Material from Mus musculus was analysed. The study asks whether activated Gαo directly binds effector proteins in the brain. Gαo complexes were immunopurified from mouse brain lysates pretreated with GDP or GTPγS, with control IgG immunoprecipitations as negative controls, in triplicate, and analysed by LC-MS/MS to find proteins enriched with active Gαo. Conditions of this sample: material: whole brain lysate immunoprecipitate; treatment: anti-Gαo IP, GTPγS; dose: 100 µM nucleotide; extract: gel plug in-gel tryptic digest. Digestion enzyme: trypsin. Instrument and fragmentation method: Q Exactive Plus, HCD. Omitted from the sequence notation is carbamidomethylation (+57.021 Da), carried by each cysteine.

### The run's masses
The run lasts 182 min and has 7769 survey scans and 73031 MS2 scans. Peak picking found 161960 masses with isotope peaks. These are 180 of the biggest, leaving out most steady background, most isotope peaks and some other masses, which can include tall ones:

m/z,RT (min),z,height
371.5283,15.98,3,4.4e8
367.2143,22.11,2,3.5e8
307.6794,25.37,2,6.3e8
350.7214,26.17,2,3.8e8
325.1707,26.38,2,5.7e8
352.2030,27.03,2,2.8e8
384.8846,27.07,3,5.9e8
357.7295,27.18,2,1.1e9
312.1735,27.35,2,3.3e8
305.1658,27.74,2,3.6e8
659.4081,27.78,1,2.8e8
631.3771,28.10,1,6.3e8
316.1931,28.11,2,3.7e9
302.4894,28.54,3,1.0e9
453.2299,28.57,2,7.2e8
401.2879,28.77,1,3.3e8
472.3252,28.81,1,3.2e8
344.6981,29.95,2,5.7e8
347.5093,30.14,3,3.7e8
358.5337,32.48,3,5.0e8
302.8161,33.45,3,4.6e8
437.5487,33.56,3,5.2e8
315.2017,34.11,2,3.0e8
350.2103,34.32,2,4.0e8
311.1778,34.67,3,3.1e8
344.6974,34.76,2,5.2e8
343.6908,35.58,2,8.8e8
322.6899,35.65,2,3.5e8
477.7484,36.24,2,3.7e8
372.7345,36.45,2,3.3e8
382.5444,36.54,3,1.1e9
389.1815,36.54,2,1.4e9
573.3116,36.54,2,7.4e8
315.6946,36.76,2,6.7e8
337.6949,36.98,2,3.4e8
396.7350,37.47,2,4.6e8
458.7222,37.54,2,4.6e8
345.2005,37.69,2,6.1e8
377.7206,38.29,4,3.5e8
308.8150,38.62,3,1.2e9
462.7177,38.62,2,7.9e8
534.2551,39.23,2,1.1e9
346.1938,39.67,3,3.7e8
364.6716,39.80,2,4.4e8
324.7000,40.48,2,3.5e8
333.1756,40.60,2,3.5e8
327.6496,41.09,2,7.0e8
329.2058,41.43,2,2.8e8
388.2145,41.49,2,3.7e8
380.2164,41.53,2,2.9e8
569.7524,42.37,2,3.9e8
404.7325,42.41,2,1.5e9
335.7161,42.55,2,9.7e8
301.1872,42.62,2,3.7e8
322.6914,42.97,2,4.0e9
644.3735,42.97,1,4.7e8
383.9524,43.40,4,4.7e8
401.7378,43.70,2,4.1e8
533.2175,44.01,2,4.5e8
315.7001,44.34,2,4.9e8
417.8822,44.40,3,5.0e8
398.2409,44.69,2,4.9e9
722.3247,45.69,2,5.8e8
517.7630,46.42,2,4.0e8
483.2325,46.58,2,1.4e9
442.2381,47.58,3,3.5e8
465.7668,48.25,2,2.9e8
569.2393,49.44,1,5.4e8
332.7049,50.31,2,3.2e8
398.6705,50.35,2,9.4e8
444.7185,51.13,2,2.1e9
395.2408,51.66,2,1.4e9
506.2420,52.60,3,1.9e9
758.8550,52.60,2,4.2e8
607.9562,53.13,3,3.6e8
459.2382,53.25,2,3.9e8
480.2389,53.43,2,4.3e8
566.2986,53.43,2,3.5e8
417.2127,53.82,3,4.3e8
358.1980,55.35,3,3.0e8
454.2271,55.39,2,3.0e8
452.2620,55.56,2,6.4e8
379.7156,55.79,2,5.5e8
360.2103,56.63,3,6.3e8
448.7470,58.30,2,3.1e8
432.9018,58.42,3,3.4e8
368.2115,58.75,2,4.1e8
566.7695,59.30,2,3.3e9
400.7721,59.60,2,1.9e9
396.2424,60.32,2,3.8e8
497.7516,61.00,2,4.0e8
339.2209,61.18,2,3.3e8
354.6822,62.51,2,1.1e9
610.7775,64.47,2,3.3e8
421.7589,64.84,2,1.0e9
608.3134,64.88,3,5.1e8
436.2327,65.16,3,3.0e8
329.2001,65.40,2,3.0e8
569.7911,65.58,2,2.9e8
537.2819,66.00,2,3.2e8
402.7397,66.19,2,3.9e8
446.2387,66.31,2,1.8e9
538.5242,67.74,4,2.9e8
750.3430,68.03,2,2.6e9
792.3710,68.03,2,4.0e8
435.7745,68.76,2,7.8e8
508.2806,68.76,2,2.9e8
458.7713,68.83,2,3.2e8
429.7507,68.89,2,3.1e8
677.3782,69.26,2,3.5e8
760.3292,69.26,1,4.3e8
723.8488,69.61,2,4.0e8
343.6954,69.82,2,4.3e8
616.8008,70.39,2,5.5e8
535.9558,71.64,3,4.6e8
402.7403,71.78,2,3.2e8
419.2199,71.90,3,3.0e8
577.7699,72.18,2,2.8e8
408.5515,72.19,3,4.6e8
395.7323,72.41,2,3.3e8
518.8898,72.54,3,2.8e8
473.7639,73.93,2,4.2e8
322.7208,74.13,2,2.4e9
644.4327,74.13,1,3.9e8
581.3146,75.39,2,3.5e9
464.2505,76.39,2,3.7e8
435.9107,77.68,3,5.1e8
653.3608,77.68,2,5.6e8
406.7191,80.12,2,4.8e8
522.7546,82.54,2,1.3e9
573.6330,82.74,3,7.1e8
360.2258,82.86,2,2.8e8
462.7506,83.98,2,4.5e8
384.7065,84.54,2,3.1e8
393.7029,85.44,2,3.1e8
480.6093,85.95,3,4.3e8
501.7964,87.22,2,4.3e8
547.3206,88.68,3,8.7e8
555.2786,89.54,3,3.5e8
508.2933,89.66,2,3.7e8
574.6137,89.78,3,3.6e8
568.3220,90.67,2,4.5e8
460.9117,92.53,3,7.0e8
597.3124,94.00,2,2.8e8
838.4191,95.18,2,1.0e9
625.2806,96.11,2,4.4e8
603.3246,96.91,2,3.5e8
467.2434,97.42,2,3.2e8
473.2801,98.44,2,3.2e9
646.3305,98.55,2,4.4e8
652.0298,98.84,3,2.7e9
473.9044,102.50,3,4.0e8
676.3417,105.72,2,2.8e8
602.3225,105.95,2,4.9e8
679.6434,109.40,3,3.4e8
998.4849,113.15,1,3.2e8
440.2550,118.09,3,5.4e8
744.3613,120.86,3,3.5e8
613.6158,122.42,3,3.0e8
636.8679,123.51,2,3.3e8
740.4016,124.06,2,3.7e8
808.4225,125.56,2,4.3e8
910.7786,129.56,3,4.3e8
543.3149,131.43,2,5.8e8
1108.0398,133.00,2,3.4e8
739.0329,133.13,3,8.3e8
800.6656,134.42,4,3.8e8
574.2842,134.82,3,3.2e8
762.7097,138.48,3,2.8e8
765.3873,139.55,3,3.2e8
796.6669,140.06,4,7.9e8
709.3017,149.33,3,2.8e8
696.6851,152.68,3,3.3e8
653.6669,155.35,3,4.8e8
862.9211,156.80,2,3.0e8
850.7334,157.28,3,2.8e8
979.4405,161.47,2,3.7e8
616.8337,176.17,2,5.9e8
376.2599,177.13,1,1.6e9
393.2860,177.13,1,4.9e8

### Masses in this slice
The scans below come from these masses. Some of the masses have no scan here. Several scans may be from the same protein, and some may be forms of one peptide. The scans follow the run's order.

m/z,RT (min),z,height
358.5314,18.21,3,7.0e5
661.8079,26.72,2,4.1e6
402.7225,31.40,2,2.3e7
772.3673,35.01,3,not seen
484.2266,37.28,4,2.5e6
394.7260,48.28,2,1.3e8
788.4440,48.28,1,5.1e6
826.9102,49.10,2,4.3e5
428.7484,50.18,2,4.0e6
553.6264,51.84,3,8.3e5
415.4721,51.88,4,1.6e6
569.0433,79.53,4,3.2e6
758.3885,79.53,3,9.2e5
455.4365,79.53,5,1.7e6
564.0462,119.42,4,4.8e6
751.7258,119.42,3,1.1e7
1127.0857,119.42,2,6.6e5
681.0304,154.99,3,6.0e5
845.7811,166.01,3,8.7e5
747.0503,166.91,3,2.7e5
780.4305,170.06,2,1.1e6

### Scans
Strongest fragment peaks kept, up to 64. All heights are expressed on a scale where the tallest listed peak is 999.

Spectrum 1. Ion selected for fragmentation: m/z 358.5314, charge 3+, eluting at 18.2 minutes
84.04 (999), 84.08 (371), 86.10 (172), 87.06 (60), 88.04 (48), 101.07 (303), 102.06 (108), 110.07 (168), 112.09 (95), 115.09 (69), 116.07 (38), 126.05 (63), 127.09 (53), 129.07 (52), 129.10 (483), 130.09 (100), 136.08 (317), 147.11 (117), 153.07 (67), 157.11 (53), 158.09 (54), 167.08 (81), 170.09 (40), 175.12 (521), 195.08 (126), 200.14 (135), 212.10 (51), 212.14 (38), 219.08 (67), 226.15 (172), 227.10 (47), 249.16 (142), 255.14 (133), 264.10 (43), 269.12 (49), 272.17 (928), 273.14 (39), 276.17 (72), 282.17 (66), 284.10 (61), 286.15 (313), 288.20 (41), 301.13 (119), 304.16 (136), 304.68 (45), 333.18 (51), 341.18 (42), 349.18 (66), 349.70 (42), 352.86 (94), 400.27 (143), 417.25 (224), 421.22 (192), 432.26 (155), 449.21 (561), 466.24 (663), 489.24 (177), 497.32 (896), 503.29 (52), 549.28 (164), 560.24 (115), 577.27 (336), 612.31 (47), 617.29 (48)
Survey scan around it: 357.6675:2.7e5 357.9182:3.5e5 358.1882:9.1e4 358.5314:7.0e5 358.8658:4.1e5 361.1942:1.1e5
Ion assignments: y1 +R 175.12, y2 +P 272.17, y3 +K 400.27, y4 +P 497.32, y4²⁺ 249.16, b2 +RE 286.15, b3 +Y 449.21, b4 +Q 577.27, y1-H2O 157.11, y1-NH3 158.09, y2-NH3 255.14, y5-NH3²⁺ 304.68, b2-NH3 269.12, b4-NH3 560.24, a3 421.22, a4 549.28, parent-NH3³⁺ 352.86, internal PK 226.15, Imm-E-H2O 84.04, Imm-K-NH3 84.08, Imm-Q 101.07, Imm-E 102.06, Imm-R-NH3 112.09, Imm-Y 136.08
Putative IDs:
1. REYQPKPR [good]
Source protein: Endophilin-A1 (Sh3gl2, Q62420)

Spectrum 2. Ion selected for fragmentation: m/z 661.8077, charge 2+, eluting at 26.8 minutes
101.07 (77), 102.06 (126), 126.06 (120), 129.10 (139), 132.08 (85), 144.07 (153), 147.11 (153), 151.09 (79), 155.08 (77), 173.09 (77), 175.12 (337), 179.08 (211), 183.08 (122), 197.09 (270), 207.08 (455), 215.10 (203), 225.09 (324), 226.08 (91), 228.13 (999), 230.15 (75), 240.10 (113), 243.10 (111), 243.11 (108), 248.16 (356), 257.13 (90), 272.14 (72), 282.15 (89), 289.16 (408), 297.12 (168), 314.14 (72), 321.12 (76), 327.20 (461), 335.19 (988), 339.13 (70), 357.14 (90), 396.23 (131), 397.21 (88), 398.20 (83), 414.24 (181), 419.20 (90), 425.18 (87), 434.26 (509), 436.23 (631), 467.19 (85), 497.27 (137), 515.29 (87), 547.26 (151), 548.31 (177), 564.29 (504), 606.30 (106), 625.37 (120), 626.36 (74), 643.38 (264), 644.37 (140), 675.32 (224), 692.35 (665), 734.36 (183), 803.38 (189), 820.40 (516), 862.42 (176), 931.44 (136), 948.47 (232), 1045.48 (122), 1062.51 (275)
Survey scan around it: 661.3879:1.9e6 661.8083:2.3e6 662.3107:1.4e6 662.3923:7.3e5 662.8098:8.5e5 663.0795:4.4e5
Ion assignments: none
Putative IDs: unknown

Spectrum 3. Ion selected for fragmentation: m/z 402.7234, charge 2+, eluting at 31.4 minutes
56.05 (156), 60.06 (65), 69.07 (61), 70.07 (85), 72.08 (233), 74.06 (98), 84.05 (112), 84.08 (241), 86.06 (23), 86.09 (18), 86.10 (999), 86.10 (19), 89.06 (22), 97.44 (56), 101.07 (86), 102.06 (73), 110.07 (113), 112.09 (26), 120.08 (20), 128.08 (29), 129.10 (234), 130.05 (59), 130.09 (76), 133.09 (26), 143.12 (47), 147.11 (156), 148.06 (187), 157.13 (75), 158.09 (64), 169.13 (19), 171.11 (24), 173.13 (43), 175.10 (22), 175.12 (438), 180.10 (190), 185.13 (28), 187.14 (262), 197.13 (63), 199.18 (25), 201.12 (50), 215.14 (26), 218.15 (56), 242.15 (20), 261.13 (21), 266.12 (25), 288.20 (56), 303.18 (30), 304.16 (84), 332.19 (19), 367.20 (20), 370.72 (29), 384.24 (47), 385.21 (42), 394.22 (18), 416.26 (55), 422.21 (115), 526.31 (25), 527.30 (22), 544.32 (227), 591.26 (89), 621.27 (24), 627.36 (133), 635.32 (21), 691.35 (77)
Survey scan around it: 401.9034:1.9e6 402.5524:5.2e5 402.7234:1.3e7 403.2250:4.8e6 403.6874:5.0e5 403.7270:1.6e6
Ion assignments: y1 +R 175.12, y4 +AAV 416.26, y5 +Q 544.32, y6 +M(+15.99) 691.35, b2 +LM(+15.99) 261.13, y1-NH3 158.09, y5-NH3 527.30, y6-CH4SO 627.36, b2-CH4SO 197.13, internal AAV 242.15, Imm-V 72.08, Imm-Q-NH3 84.05, Imm-L/I 86.10, Imm-Q 101.07, Imm-R-NH3 112.09
Putative IDs:
1. LM(+15.99)QAAVR [good]
Source protein: Lysine--tRNA ligase (Kars1, Q8R2P8)

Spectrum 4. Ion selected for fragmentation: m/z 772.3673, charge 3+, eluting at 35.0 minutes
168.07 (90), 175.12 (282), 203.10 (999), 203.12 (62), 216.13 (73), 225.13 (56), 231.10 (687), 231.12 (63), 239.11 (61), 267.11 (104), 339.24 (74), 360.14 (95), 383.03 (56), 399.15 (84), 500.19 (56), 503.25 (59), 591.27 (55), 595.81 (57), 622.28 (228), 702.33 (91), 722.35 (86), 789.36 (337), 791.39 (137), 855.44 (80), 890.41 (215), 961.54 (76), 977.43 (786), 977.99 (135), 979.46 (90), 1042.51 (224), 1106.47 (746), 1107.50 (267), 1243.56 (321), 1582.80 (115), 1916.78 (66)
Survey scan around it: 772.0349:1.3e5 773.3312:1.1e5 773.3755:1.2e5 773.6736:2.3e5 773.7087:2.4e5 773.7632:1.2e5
Ion assignments: y1 +R 175.12, y5 702.33, y6 +S 789.36, y7 +T 890.41, y8 +S 977.43, y9 +E 1106.47, y10 +H 1243.56, y10²⁺ 622.28, y13²⁺ +PLK 791.39, y14²⁺ +K 855.44, y17²⁺ +GTS 977.99, y18²⁺ +E 1042.51, b2 +TE 231.10, b3 +E 360.14, b4-H2O 399.15, b5-H2O 500.19, b11-H2O²⁺ 595.81, a2 203.10, internal SK 216.13, internal HE-CO 239.11, internal HE 267.11, internal KPL 339.24
Putative IDs:
1. TEEGTSKPLKHESTSSYNYR via the M+1 peak [firm]
Source protein: Inositol 1,4,5-trisphosphate-gated calcium channel ITPR1 (Itpr1, P11881)

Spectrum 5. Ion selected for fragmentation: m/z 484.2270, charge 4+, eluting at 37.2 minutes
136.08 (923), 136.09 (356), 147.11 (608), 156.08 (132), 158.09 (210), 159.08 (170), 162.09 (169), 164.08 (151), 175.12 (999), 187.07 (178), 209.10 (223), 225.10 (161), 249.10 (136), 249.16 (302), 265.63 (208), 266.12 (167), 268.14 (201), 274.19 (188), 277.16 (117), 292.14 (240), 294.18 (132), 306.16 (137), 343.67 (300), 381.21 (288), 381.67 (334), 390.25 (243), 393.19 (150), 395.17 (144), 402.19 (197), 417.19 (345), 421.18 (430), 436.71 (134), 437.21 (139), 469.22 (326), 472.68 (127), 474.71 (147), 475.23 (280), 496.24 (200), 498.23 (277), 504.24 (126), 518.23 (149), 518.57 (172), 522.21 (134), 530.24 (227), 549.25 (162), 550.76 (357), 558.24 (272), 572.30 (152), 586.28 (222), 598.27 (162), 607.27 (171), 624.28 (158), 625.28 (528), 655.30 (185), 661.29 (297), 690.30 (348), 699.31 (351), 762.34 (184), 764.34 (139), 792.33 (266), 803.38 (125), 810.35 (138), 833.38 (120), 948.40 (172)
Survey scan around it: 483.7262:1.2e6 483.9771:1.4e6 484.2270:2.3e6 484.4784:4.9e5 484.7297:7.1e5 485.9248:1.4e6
Ion assignments: none
Putative IDs: no confident match

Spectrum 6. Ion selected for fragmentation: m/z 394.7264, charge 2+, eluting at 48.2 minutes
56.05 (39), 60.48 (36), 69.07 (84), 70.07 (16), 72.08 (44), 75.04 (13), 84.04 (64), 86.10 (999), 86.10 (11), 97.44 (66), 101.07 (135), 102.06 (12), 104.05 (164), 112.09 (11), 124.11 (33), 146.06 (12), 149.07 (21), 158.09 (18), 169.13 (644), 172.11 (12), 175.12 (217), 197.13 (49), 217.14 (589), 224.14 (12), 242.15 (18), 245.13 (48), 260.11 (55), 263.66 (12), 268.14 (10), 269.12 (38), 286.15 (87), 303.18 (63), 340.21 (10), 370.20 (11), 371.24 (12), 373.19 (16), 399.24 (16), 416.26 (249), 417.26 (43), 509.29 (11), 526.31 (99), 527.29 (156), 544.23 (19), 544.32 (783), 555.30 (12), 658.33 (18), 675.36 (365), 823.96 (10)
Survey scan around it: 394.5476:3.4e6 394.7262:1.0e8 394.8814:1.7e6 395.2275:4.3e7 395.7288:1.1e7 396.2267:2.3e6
Against scan 3, the neutral mass is about 15.99 Da lighter. Shared peaks include scan 3's y1, y4 and y5. Shifted by that mass: scan 3's b2 to 245.13, y6 to 675.36.
Ion assignments: y1 +R 175.12, y4 +AAV 416.26, y5 +Q 544.32, y6 +M 675.36, b2 +LM 245.13, b3 +Q 373.19, y1-NH3 158.09, y4-NH3 399.24, y5-NH3 527.29, y6-NH3 658.33, a2 217.14, internal AAV 242.15, internal MQ 260.11, Imm-V 72.08, Imm-Q-NH3 84.04, Imm-L/I 86.10, Imm-Q 101.07, Imm-M 104.05, Imm-R-NH3 112.09
Putative IDs:
1. LMQAAVR [good]
Source protein: Lysine--tRNA ligase (Kars1, Q8R2P8)

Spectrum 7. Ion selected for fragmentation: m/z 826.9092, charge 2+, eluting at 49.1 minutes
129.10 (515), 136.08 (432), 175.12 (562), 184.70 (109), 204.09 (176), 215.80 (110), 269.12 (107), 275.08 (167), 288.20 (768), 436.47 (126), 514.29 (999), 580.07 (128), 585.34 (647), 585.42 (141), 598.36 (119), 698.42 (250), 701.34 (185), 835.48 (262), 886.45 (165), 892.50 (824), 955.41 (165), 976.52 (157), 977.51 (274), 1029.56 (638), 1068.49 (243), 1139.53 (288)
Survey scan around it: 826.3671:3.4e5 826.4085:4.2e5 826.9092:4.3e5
Ion assignments: y1 +R 175.12, y2 +L 288.20, y4 +PE 514.29, y5 +A 585.34, y6 +L 698.42, y7 +H 835.48, y8 +G 892.50, y9 +H 1029.56, b10 1068.49, b11 +A 1139.53, Imm-Y 136.08
Putative IDs:
1. ASYSSQHGHLAPELR [firm]
Source protein: Catenin delta-2 (Ctnnd2, O35927)

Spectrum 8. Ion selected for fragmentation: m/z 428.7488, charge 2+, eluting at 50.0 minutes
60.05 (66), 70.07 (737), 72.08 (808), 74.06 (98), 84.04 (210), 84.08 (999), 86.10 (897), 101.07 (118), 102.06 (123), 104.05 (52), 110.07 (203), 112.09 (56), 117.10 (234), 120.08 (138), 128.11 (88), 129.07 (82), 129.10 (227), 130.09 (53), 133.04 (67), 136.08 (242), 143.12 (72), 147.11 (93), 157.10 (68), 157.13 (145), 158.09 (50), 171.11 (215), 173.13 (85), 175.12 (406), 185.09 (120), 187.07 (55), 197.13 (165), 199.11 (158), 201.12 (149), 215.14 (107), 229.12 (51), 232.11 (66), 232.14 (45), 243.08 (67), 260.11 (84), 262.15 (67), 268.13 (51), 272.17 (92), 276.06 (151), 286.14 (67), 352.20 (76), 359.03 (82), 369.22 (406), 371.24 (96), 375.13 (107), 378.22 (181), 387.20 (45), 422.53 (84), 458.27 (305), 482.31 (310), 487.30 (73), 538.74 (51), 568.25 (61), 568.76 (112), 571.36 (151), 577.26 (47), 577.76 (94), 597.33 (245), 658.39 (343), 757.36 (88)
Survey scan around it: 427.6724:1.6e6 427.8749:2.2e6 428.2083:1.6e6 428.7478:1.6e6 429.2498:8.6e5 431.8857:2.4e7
Ion assignments: y1 +R 175.12, y3 +PV 371.24, y4 +S 458.27, y5 +I 571.36, y6 +S 658.39, y7²⁺ +P 378.22, b2 +TP 199.11, b3 +S 286.14, y1-NH3 158.09, b3-H2O 268.13, a1 74.06, a2 171.11, internal PS-CO 157.10, internal SI-CO 173.13, internal PS 185.09, internal PV 197.13, internal SI 201.12, Imm-S 60.05, Imm-P 70.07, Imm-V 72.08, Imm-L/I 86.10, Imm-R-NH3 112.09
Putative IDs:
1. TPSISPVR [firm]
Source protein: Catenin delta-2 (Ctnnd2, O35927)

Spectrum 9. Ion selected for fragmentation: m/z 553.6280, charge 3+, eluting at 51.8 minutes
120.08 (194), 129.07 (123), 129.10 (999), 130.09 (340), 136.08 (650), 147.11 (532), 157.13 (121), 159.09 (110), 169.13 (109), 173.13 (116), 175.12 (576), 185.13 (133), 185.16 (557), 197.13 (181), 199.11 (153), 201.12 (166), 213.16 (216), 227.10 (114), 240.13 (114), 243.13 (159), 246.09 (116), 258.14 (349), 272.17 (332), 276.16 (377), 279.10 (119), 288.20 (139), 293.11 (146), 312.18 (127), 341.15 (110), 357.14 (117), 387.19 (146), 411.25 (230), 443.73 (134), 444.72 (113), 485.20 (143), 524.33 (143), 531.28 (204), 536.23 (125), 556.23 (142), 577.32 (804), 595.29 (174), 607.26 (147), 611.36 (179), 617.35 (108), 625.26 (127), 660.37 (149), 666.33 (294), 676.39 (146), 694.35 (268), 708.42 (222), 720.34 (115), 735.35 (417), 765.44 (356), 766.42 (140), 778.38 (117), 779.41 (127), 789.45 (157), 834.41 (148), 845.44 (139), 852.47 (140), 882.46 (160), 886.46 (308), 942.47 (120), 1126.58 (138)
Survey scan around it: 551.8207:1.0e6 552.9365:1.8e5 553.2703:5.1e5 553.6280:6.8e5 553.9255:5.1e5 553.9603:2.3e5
Ion assignments: y1 +K 147.11, y2 +E 276.16, y5 +LVE 617.35, y7 +HQ 882.46, y1-H2O 129.10, y1-NH3 130.09, y2-H2O 258.14, y3-H2O 387.19, Imm-W 159.09
Putative IDs:
1. KPVEHWHQLVEEK [good]
Source protein: Synaptotagmin-3 (Syt3, O35681)

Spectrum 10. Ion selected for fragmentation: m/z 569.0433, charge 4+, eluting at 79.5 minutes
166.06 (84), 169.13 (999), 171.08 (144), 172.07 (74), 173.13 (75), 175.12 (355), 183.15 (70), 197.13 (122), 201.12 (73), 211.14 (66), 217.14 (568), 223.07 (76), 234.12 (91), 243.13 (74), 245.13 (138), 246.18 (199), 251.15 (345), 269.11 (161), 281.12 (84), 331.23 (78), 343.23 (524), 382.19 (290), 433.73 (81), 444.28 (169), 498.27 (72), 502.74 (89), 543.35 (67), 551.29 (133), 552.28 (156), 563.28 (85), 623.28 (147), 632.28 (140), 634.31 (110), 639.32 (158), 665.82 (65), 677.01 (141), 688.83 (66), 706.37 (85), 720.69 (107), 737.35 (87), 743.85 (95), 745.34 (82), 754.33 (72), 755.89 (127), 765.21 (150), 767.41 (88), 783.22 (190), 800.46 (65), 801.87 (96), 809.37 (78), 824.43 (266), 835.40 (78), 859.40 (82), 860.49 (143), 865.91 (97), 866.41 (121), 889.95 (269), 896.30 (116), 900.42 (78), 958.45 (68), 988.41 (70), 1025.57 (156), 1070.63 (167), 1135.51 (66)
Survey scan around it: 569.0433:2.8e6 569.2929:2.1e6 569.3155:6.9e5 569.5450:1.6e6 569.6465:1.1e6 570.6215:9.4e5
Ion assignments: y2 +VK 246.18, y3 +P 343.23, y4 +T 444.28, y5 +V 543.35, y7 +EQ 800.46, y9 +PQ 1025.57, y12²⁺ +DRD 706.37, y13²⁺ +V 755.89, y14²⁺ +H 824.43, y15²⁺ +M 889.95, y16³⁺ +H 639.32, y17³⁺ +L 677.01, y18³⁺ +M 720.69, b2 +LM 245.13, b6²⁺ 382.19, b12²⁺ 737.35, b13²⁺ +E 801.87, b14²⁺ +Q 865.91, a2 217.14, b14²⁺ 13C 866.41
Putative IDs:
1. LMLHMHVDRDPQEQVTPVK [firm]
Source protein: Inositol 1,4,5-trisphosphate-gated calcium channel ITPR1 (Itpr1, P11881)

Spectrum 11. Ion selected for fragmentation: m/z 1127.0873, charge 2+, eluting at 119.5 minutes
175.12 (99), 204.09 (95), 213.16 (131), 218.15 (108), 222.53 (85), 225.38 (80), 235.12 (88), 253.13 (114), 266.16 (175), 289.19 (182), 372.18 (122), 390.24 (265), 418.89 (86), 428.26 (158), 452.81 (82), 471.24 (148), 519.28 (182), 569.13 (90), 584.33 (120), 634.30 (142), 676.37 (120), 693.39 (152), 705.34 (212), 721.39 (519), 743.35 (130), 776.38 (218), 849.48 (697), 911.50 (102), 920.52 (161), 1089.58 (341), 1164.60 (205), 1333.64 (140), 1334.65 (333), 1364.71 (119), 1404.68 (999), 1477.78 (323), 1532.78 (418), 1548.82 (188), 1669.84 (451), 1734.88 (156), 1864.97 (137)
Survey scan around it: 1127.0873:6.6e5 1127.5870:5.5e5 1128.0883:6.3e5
Ion assignments: y2 +AK 218.15, y3 +A 289.19, y4 +T 390.24, y5 +E 519.28, y6 +D 634.30, y7 +A 705.34, y8 +A 776.38, y11 +SLL 1089.58, y13 +ED 1333.64, y14 +A 1404.68, y15 +K 1532.78, y16 +H 1669.84, b2 +VL 213.16, b4 +EE 471.24, b5 +L 584.33, b6 +H 721.39, b7 +K 849.48, b8 +A 920.52, b10 +ED 1164.60, b12 +SL 1364.71, b13 +L 1477.78, b14 +A 1548.82, b16 +AD 1734.88, a6 693.39, internal HK 266.16, internal LEE 372.18
Putative IDs:
1. VLEELHKAEDSLLAADETAAK [firm]
Source protein: Tropomyosin 1, alpha (Tpm1, F8WID5)

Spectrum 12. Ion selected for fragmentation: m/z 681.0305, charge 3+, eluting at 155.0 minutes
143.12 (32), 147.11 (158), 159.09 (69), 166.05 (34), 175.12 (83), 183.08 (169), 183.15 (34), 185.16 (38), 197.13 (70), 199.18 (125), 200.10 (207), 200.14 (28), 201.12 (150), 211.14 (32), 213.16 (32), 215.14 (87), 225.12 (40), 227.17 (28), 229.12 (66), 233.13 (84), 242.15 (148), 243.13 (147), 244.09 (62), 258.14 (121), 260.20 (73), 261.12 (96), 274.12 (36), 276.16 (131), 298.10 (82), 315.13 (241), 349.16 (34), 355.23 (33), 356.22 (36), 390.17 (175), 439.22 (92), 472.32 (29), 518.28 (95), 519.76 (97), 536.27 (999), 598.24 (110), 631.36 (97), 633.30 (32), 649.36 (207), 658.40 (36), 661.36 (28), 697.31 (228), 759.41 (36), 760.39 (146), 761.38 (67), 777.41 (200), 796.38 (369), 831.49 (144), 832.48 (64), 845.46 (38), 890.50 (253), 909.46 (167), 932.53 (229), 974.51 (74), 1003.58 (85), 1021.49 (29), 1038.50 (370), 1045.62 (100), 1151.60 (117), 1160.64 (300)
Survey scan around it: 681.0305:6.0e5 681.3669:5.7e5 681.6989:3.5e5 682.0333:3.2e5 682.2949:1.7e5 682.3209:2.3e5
Ion assignments: y1 +K 147.11, y2 +E 276.16, y3 +Y 439.22, y4 +P 536.27, y5 +I 649.36, y6 +Q 777.41, y7 +L 890.50, y8 +L 1003.58, b6 598.24, b7 +V 697.31, b7²⁺ 349.16, b8 +V 796.38, b9 +L 909.46, b10 +E 1038.50, b10²⁺ 519.76, b11 +L 1151.60, y2-H2O 258.14, y6-H2O 759.41, y6-NH3 760.39, b9-CH4SO 845.46, b10-CH4SO 974.51, b10-NH3 1021.49, internal IP-CO 183.15, internal VL-CO 185.16, internal LL-CO 199.18, internal IP 211.14, internal VL 213.16, internal LE-CO 215.14, internal LE-H2O 225.12, internal LL 227.17, internal PY-CO 233.13, internal LQ 242.15, internal LE 243.13, internal PY 261.12, internal LLQ 355.23, internal LEL 356.22, internal PYE 390.17
Putative IDs:
1. NM(+15.99)GAHAVVLELLQIPYEK [firm]
Source protein: Inositol 1,4,5-trisphosphate-gated calcium channel ITPR1 (Itpr1, P11881)

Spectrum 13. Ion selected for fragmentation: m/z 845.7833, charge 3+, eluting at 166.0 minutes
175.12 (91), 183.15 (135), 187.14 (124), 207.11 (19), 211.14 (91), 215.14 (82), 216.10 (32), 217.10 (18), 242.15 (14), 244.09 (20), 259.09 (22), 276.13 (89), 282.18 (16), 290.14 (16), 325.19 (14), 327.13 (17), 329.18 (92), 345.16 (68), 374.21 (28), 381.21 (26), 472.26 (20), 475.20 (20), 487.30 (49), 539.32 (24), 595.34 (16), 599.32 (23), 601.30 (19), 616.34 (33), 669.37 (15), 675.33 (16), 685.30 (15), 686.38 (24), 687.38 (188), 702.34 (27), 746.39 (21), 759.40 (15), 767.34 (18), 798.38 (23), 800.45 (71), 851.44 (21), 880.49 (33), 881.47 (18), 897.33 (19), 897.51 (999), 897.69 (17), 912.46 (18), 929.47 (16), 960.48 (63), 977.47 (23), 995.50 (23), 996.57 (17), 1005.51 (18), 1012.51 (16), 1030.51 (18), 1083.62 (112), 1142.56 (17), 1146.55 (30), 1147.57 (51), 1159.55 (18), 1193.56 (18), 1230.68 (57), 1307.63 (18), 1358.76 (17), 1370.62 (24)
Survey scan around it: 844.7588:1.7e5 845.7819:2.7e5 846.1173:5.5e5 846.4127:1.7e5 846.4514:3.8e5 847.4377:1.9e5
Ion assignments: y1 +R 175.12, y3 +AQ 374.21, y4 +L 487.30, y5 +E 616.34, y6 +A 687.38, y7 +L 800.45, y8 +P 897.51, y9 +V 996.57, y10 +S 1083.62, y11 +F 1230.68, y12 +Q 1358.76, b2 +TL 215.14, b3 +N 329.18, b5 +PI 539.32, b6 +F 686.38, b8 +NE 929.47, b9 +T 1030.51, y5-NH3 599.32, y8-NH3 880.49, b6-NH3 669.37, b8-NH3 912.46, b9-H2O 1012.51, a2 187.14, internal PI-CO 183.15, internal PI 211.14, internal NE-CO 216.10, internal NE 244.09, internal FQ 276.13, internal PLA 282.18, internal LNP 325.19, internal NPIF 472.26, internal PLAELA 595.34, internal PIFNE 601.30, internal PIFNET 702.34
Putative IDs:
1. TLNPIFNETFQFSVPLAELAQR [firm]
Source protein: Synaptotagmin-3 (Syt3, O35681)

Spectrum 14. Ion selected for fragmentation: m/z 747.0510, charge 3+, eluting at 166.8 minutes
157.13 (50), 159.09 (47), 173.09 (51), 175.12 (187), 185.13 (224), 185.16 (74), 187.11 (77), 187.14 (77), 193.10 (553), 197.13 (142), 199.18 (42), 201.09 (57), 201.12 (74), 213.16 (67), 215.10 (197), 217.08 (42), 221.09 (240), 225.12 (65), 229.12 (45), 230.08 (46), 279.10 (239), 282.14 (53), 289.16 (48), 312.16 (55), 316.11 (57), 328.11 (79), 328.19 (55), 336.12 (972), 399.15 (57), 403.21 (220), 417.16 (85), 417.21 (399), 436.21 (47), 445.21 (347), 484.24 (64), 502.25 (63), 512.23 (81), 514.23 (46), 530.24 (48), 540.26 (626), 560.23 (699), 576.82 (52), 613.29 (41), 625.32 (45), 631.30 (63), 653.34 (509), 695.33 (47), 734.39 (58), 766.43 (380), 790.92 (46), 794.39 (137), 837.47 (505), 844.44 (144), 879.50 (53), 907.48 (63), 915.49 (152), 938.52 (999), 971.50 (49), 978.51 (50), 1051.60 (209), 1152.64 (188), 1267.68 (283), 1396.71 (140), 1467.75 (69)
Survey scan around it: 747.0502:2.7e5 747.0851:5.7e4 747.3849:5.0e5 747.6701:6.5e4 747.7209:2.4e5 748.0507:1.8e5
Ion assignments: y1 +R 175.12, y2 +N 289.16, y3 +N 403.21, y4 +H 540.26, y5 +L 653.34, y6 +L 766.43, y7 +A 837.47, y8 +T 938.52, y9 +I 1051.60, y10 +T 1152.64, y10²⁺ 576.82, y11 +D 1267.68, y12 +E 1396.71, y13 +A 1467.75, y13²⁺ 734.39, y14²⁺ +L 790.92, b2 +(-17.03)-QI 225.12, b3 +G 282.14, b4 +Y 445.21, b5 +D 560.23, a2 197.13, a4 417.21, internal LA-CO 157.13, internal TA 173.09, internal LA 185.13, internal VL-CO 185.16, internal DV-CO 187.11, internal GY-CO 193.10, internal AE 201.09, internal VL 213.16, internal DV 215.10, internal DT 217.08, internal GY 221.09, internal YD 279.10, internal AED 316.11, internal DVL 328.19, internal GYD 336.12, internal AEDT 417.16
Putative IDs:
1. (-17.03)-QIGYDVLAEDTITALLHNNR [firm]
Source protein: Inositol 1,4,5-trisphosphate-gated calcium channel ITPR1 (Itpr1, P11881)

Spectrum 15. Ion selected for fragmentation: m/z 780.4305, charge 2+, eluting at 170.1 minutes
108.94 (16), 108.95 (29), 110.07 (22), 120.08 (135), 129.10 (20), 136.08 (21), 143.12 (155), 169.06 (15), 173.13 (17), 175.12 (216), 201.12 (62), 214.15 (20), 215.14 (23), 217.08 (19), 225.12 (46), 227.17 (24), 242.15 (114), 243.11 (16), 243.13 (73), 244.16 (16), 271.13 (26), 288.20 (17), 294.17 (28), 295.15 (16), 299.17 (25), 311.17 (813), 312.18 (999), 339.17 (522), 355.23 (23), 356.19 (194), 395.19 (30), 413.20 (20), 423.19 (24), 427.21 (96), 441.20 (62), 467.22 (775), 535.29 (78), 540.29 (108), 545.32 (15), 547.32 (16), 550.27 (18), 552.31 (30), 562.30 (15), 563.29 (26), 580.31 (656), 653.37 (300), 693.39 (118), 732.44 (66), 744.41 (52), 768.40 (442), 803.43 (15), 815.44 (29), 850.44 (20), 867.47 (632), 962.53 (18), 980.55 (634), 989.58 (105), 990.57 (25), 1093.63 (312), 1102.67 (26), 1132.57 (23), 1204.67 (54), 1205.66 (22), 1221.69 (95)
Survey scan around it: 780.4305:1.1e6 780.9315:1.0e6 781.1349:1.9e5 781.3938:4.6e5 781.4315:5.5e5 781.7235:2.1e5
Ion assignments: y1 +R 175.12, y2 +H 312.18, y3 +D 427.21, y4 +L 540.29, y5 +L 653.37, y6 +D 768.40, y7 +V 867.47, y8 +L 980.55, y9 +L 1093.63, y9²⁺ 547.32, y10 +Q 1221.69, b2 +(-17.03)-QG 169.06, b4 +GI 339.17, b5 +Q 467.22, b6 +L 580.31, b7 +L 693.39, y2-H2O 294.17, y2-NH3 295.15, y7-NH3 850.44, y10-NH3 1204.67, b6-H2O 562.30, a4 311.17, a6 552.31, internal IQ-CO 214.15, internal LL 227.17, internal IQ 242.15, internal GIQ 299.17, internal IQL 355.23, internal GGIQ 356.19, Imm-H 110.07
Putative IDs:
1. (-17.03)-QGGIQLLVDLLDHR [firm]
Source protein: Catenin delta-2 (Ctnnd2, O35927)

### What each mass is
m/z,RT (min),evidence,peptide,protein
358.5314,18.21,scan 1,REYQPKPR,Sh3gl2
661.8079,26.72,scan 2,unknown,-
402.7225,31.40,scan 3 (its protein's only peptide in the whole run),LM(+15.99)QAAVR,Kars1 (rests on one peptide)
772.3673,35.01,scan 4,TEEGTSKPLKHESTSSYNYR via the M+1 peak,Itpr1
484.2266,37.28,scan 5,unknown,-
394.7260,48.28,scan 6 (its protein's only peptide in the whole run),LMQAAVR,Kars1 (rests on one peptide)
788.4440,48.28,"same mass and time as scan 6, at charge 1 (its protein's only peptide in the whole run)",LMQAAVR,Kars1 (rests on one peptide)
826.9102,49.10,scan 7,ASYSSQHGHLAPELR,Ctnnd2
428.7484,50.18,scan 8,TPSISPVR,Ctnnd2
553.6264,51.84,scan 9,KPVEHWHQLVEEK,Syt3
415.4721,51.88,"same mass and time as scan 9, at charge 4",KPVEHWHQLVEEK,Syt3
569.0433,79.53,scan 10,LMLHMHVDRDPQEQVTPVK,Itpr1
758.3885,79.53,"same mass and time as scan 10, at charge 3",LMLHMHVDRDPQEQVTPVK,Itpr1
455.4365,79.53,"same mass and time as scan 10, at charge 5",LMLHMHVDRDPQEQVTPVK,Itpr1
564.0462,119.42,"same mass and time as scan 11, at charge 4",VLEELHKAEDSLLAADETAAK,Tpm1
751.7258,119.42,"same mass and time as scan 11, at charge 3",VLEELHKAEDSLLAADETAAK,Tpm1
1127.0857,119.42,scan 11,VLEELHKAEDSLLAADETAAK,Tpm1
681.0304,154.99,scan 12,NM(+15.99)GAHAVVLELLQIPYEK,Itpr1
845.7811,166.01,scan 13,TLNPIFNETFQFSVPLAELAQR,Syt3
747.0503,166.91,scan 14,(-17.03)-QIGYDVLAEDTITALLHNNR,Itpr1
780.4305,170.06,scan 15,(-17.03)-QGGIQLLVDLLDHR,Ctnnd2

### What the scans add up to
- Scans 4, 10, 12 and 14: 4 peptides of Inositol 1,4,5-trisphosphate-gated calcium channel ITPR1 (Itpr1, P11881). These scans cover residues 584-603, 784-802, 1155-1174 and 1207-1224 of its 2749 residues.
- Scans 7, 8 and 15: 3 peptides of Catenin delta-2 (Ctnnd2, O35927). These scans cover residues 394-408, 588-601 and 1078-1085 of its 1247 residues.
- Scans 9 and 13: 2 peptides of Synaptotagmin-3 (Syt3, O35681). These scans cover residues 356-377 and 556-568 of its 587 residues.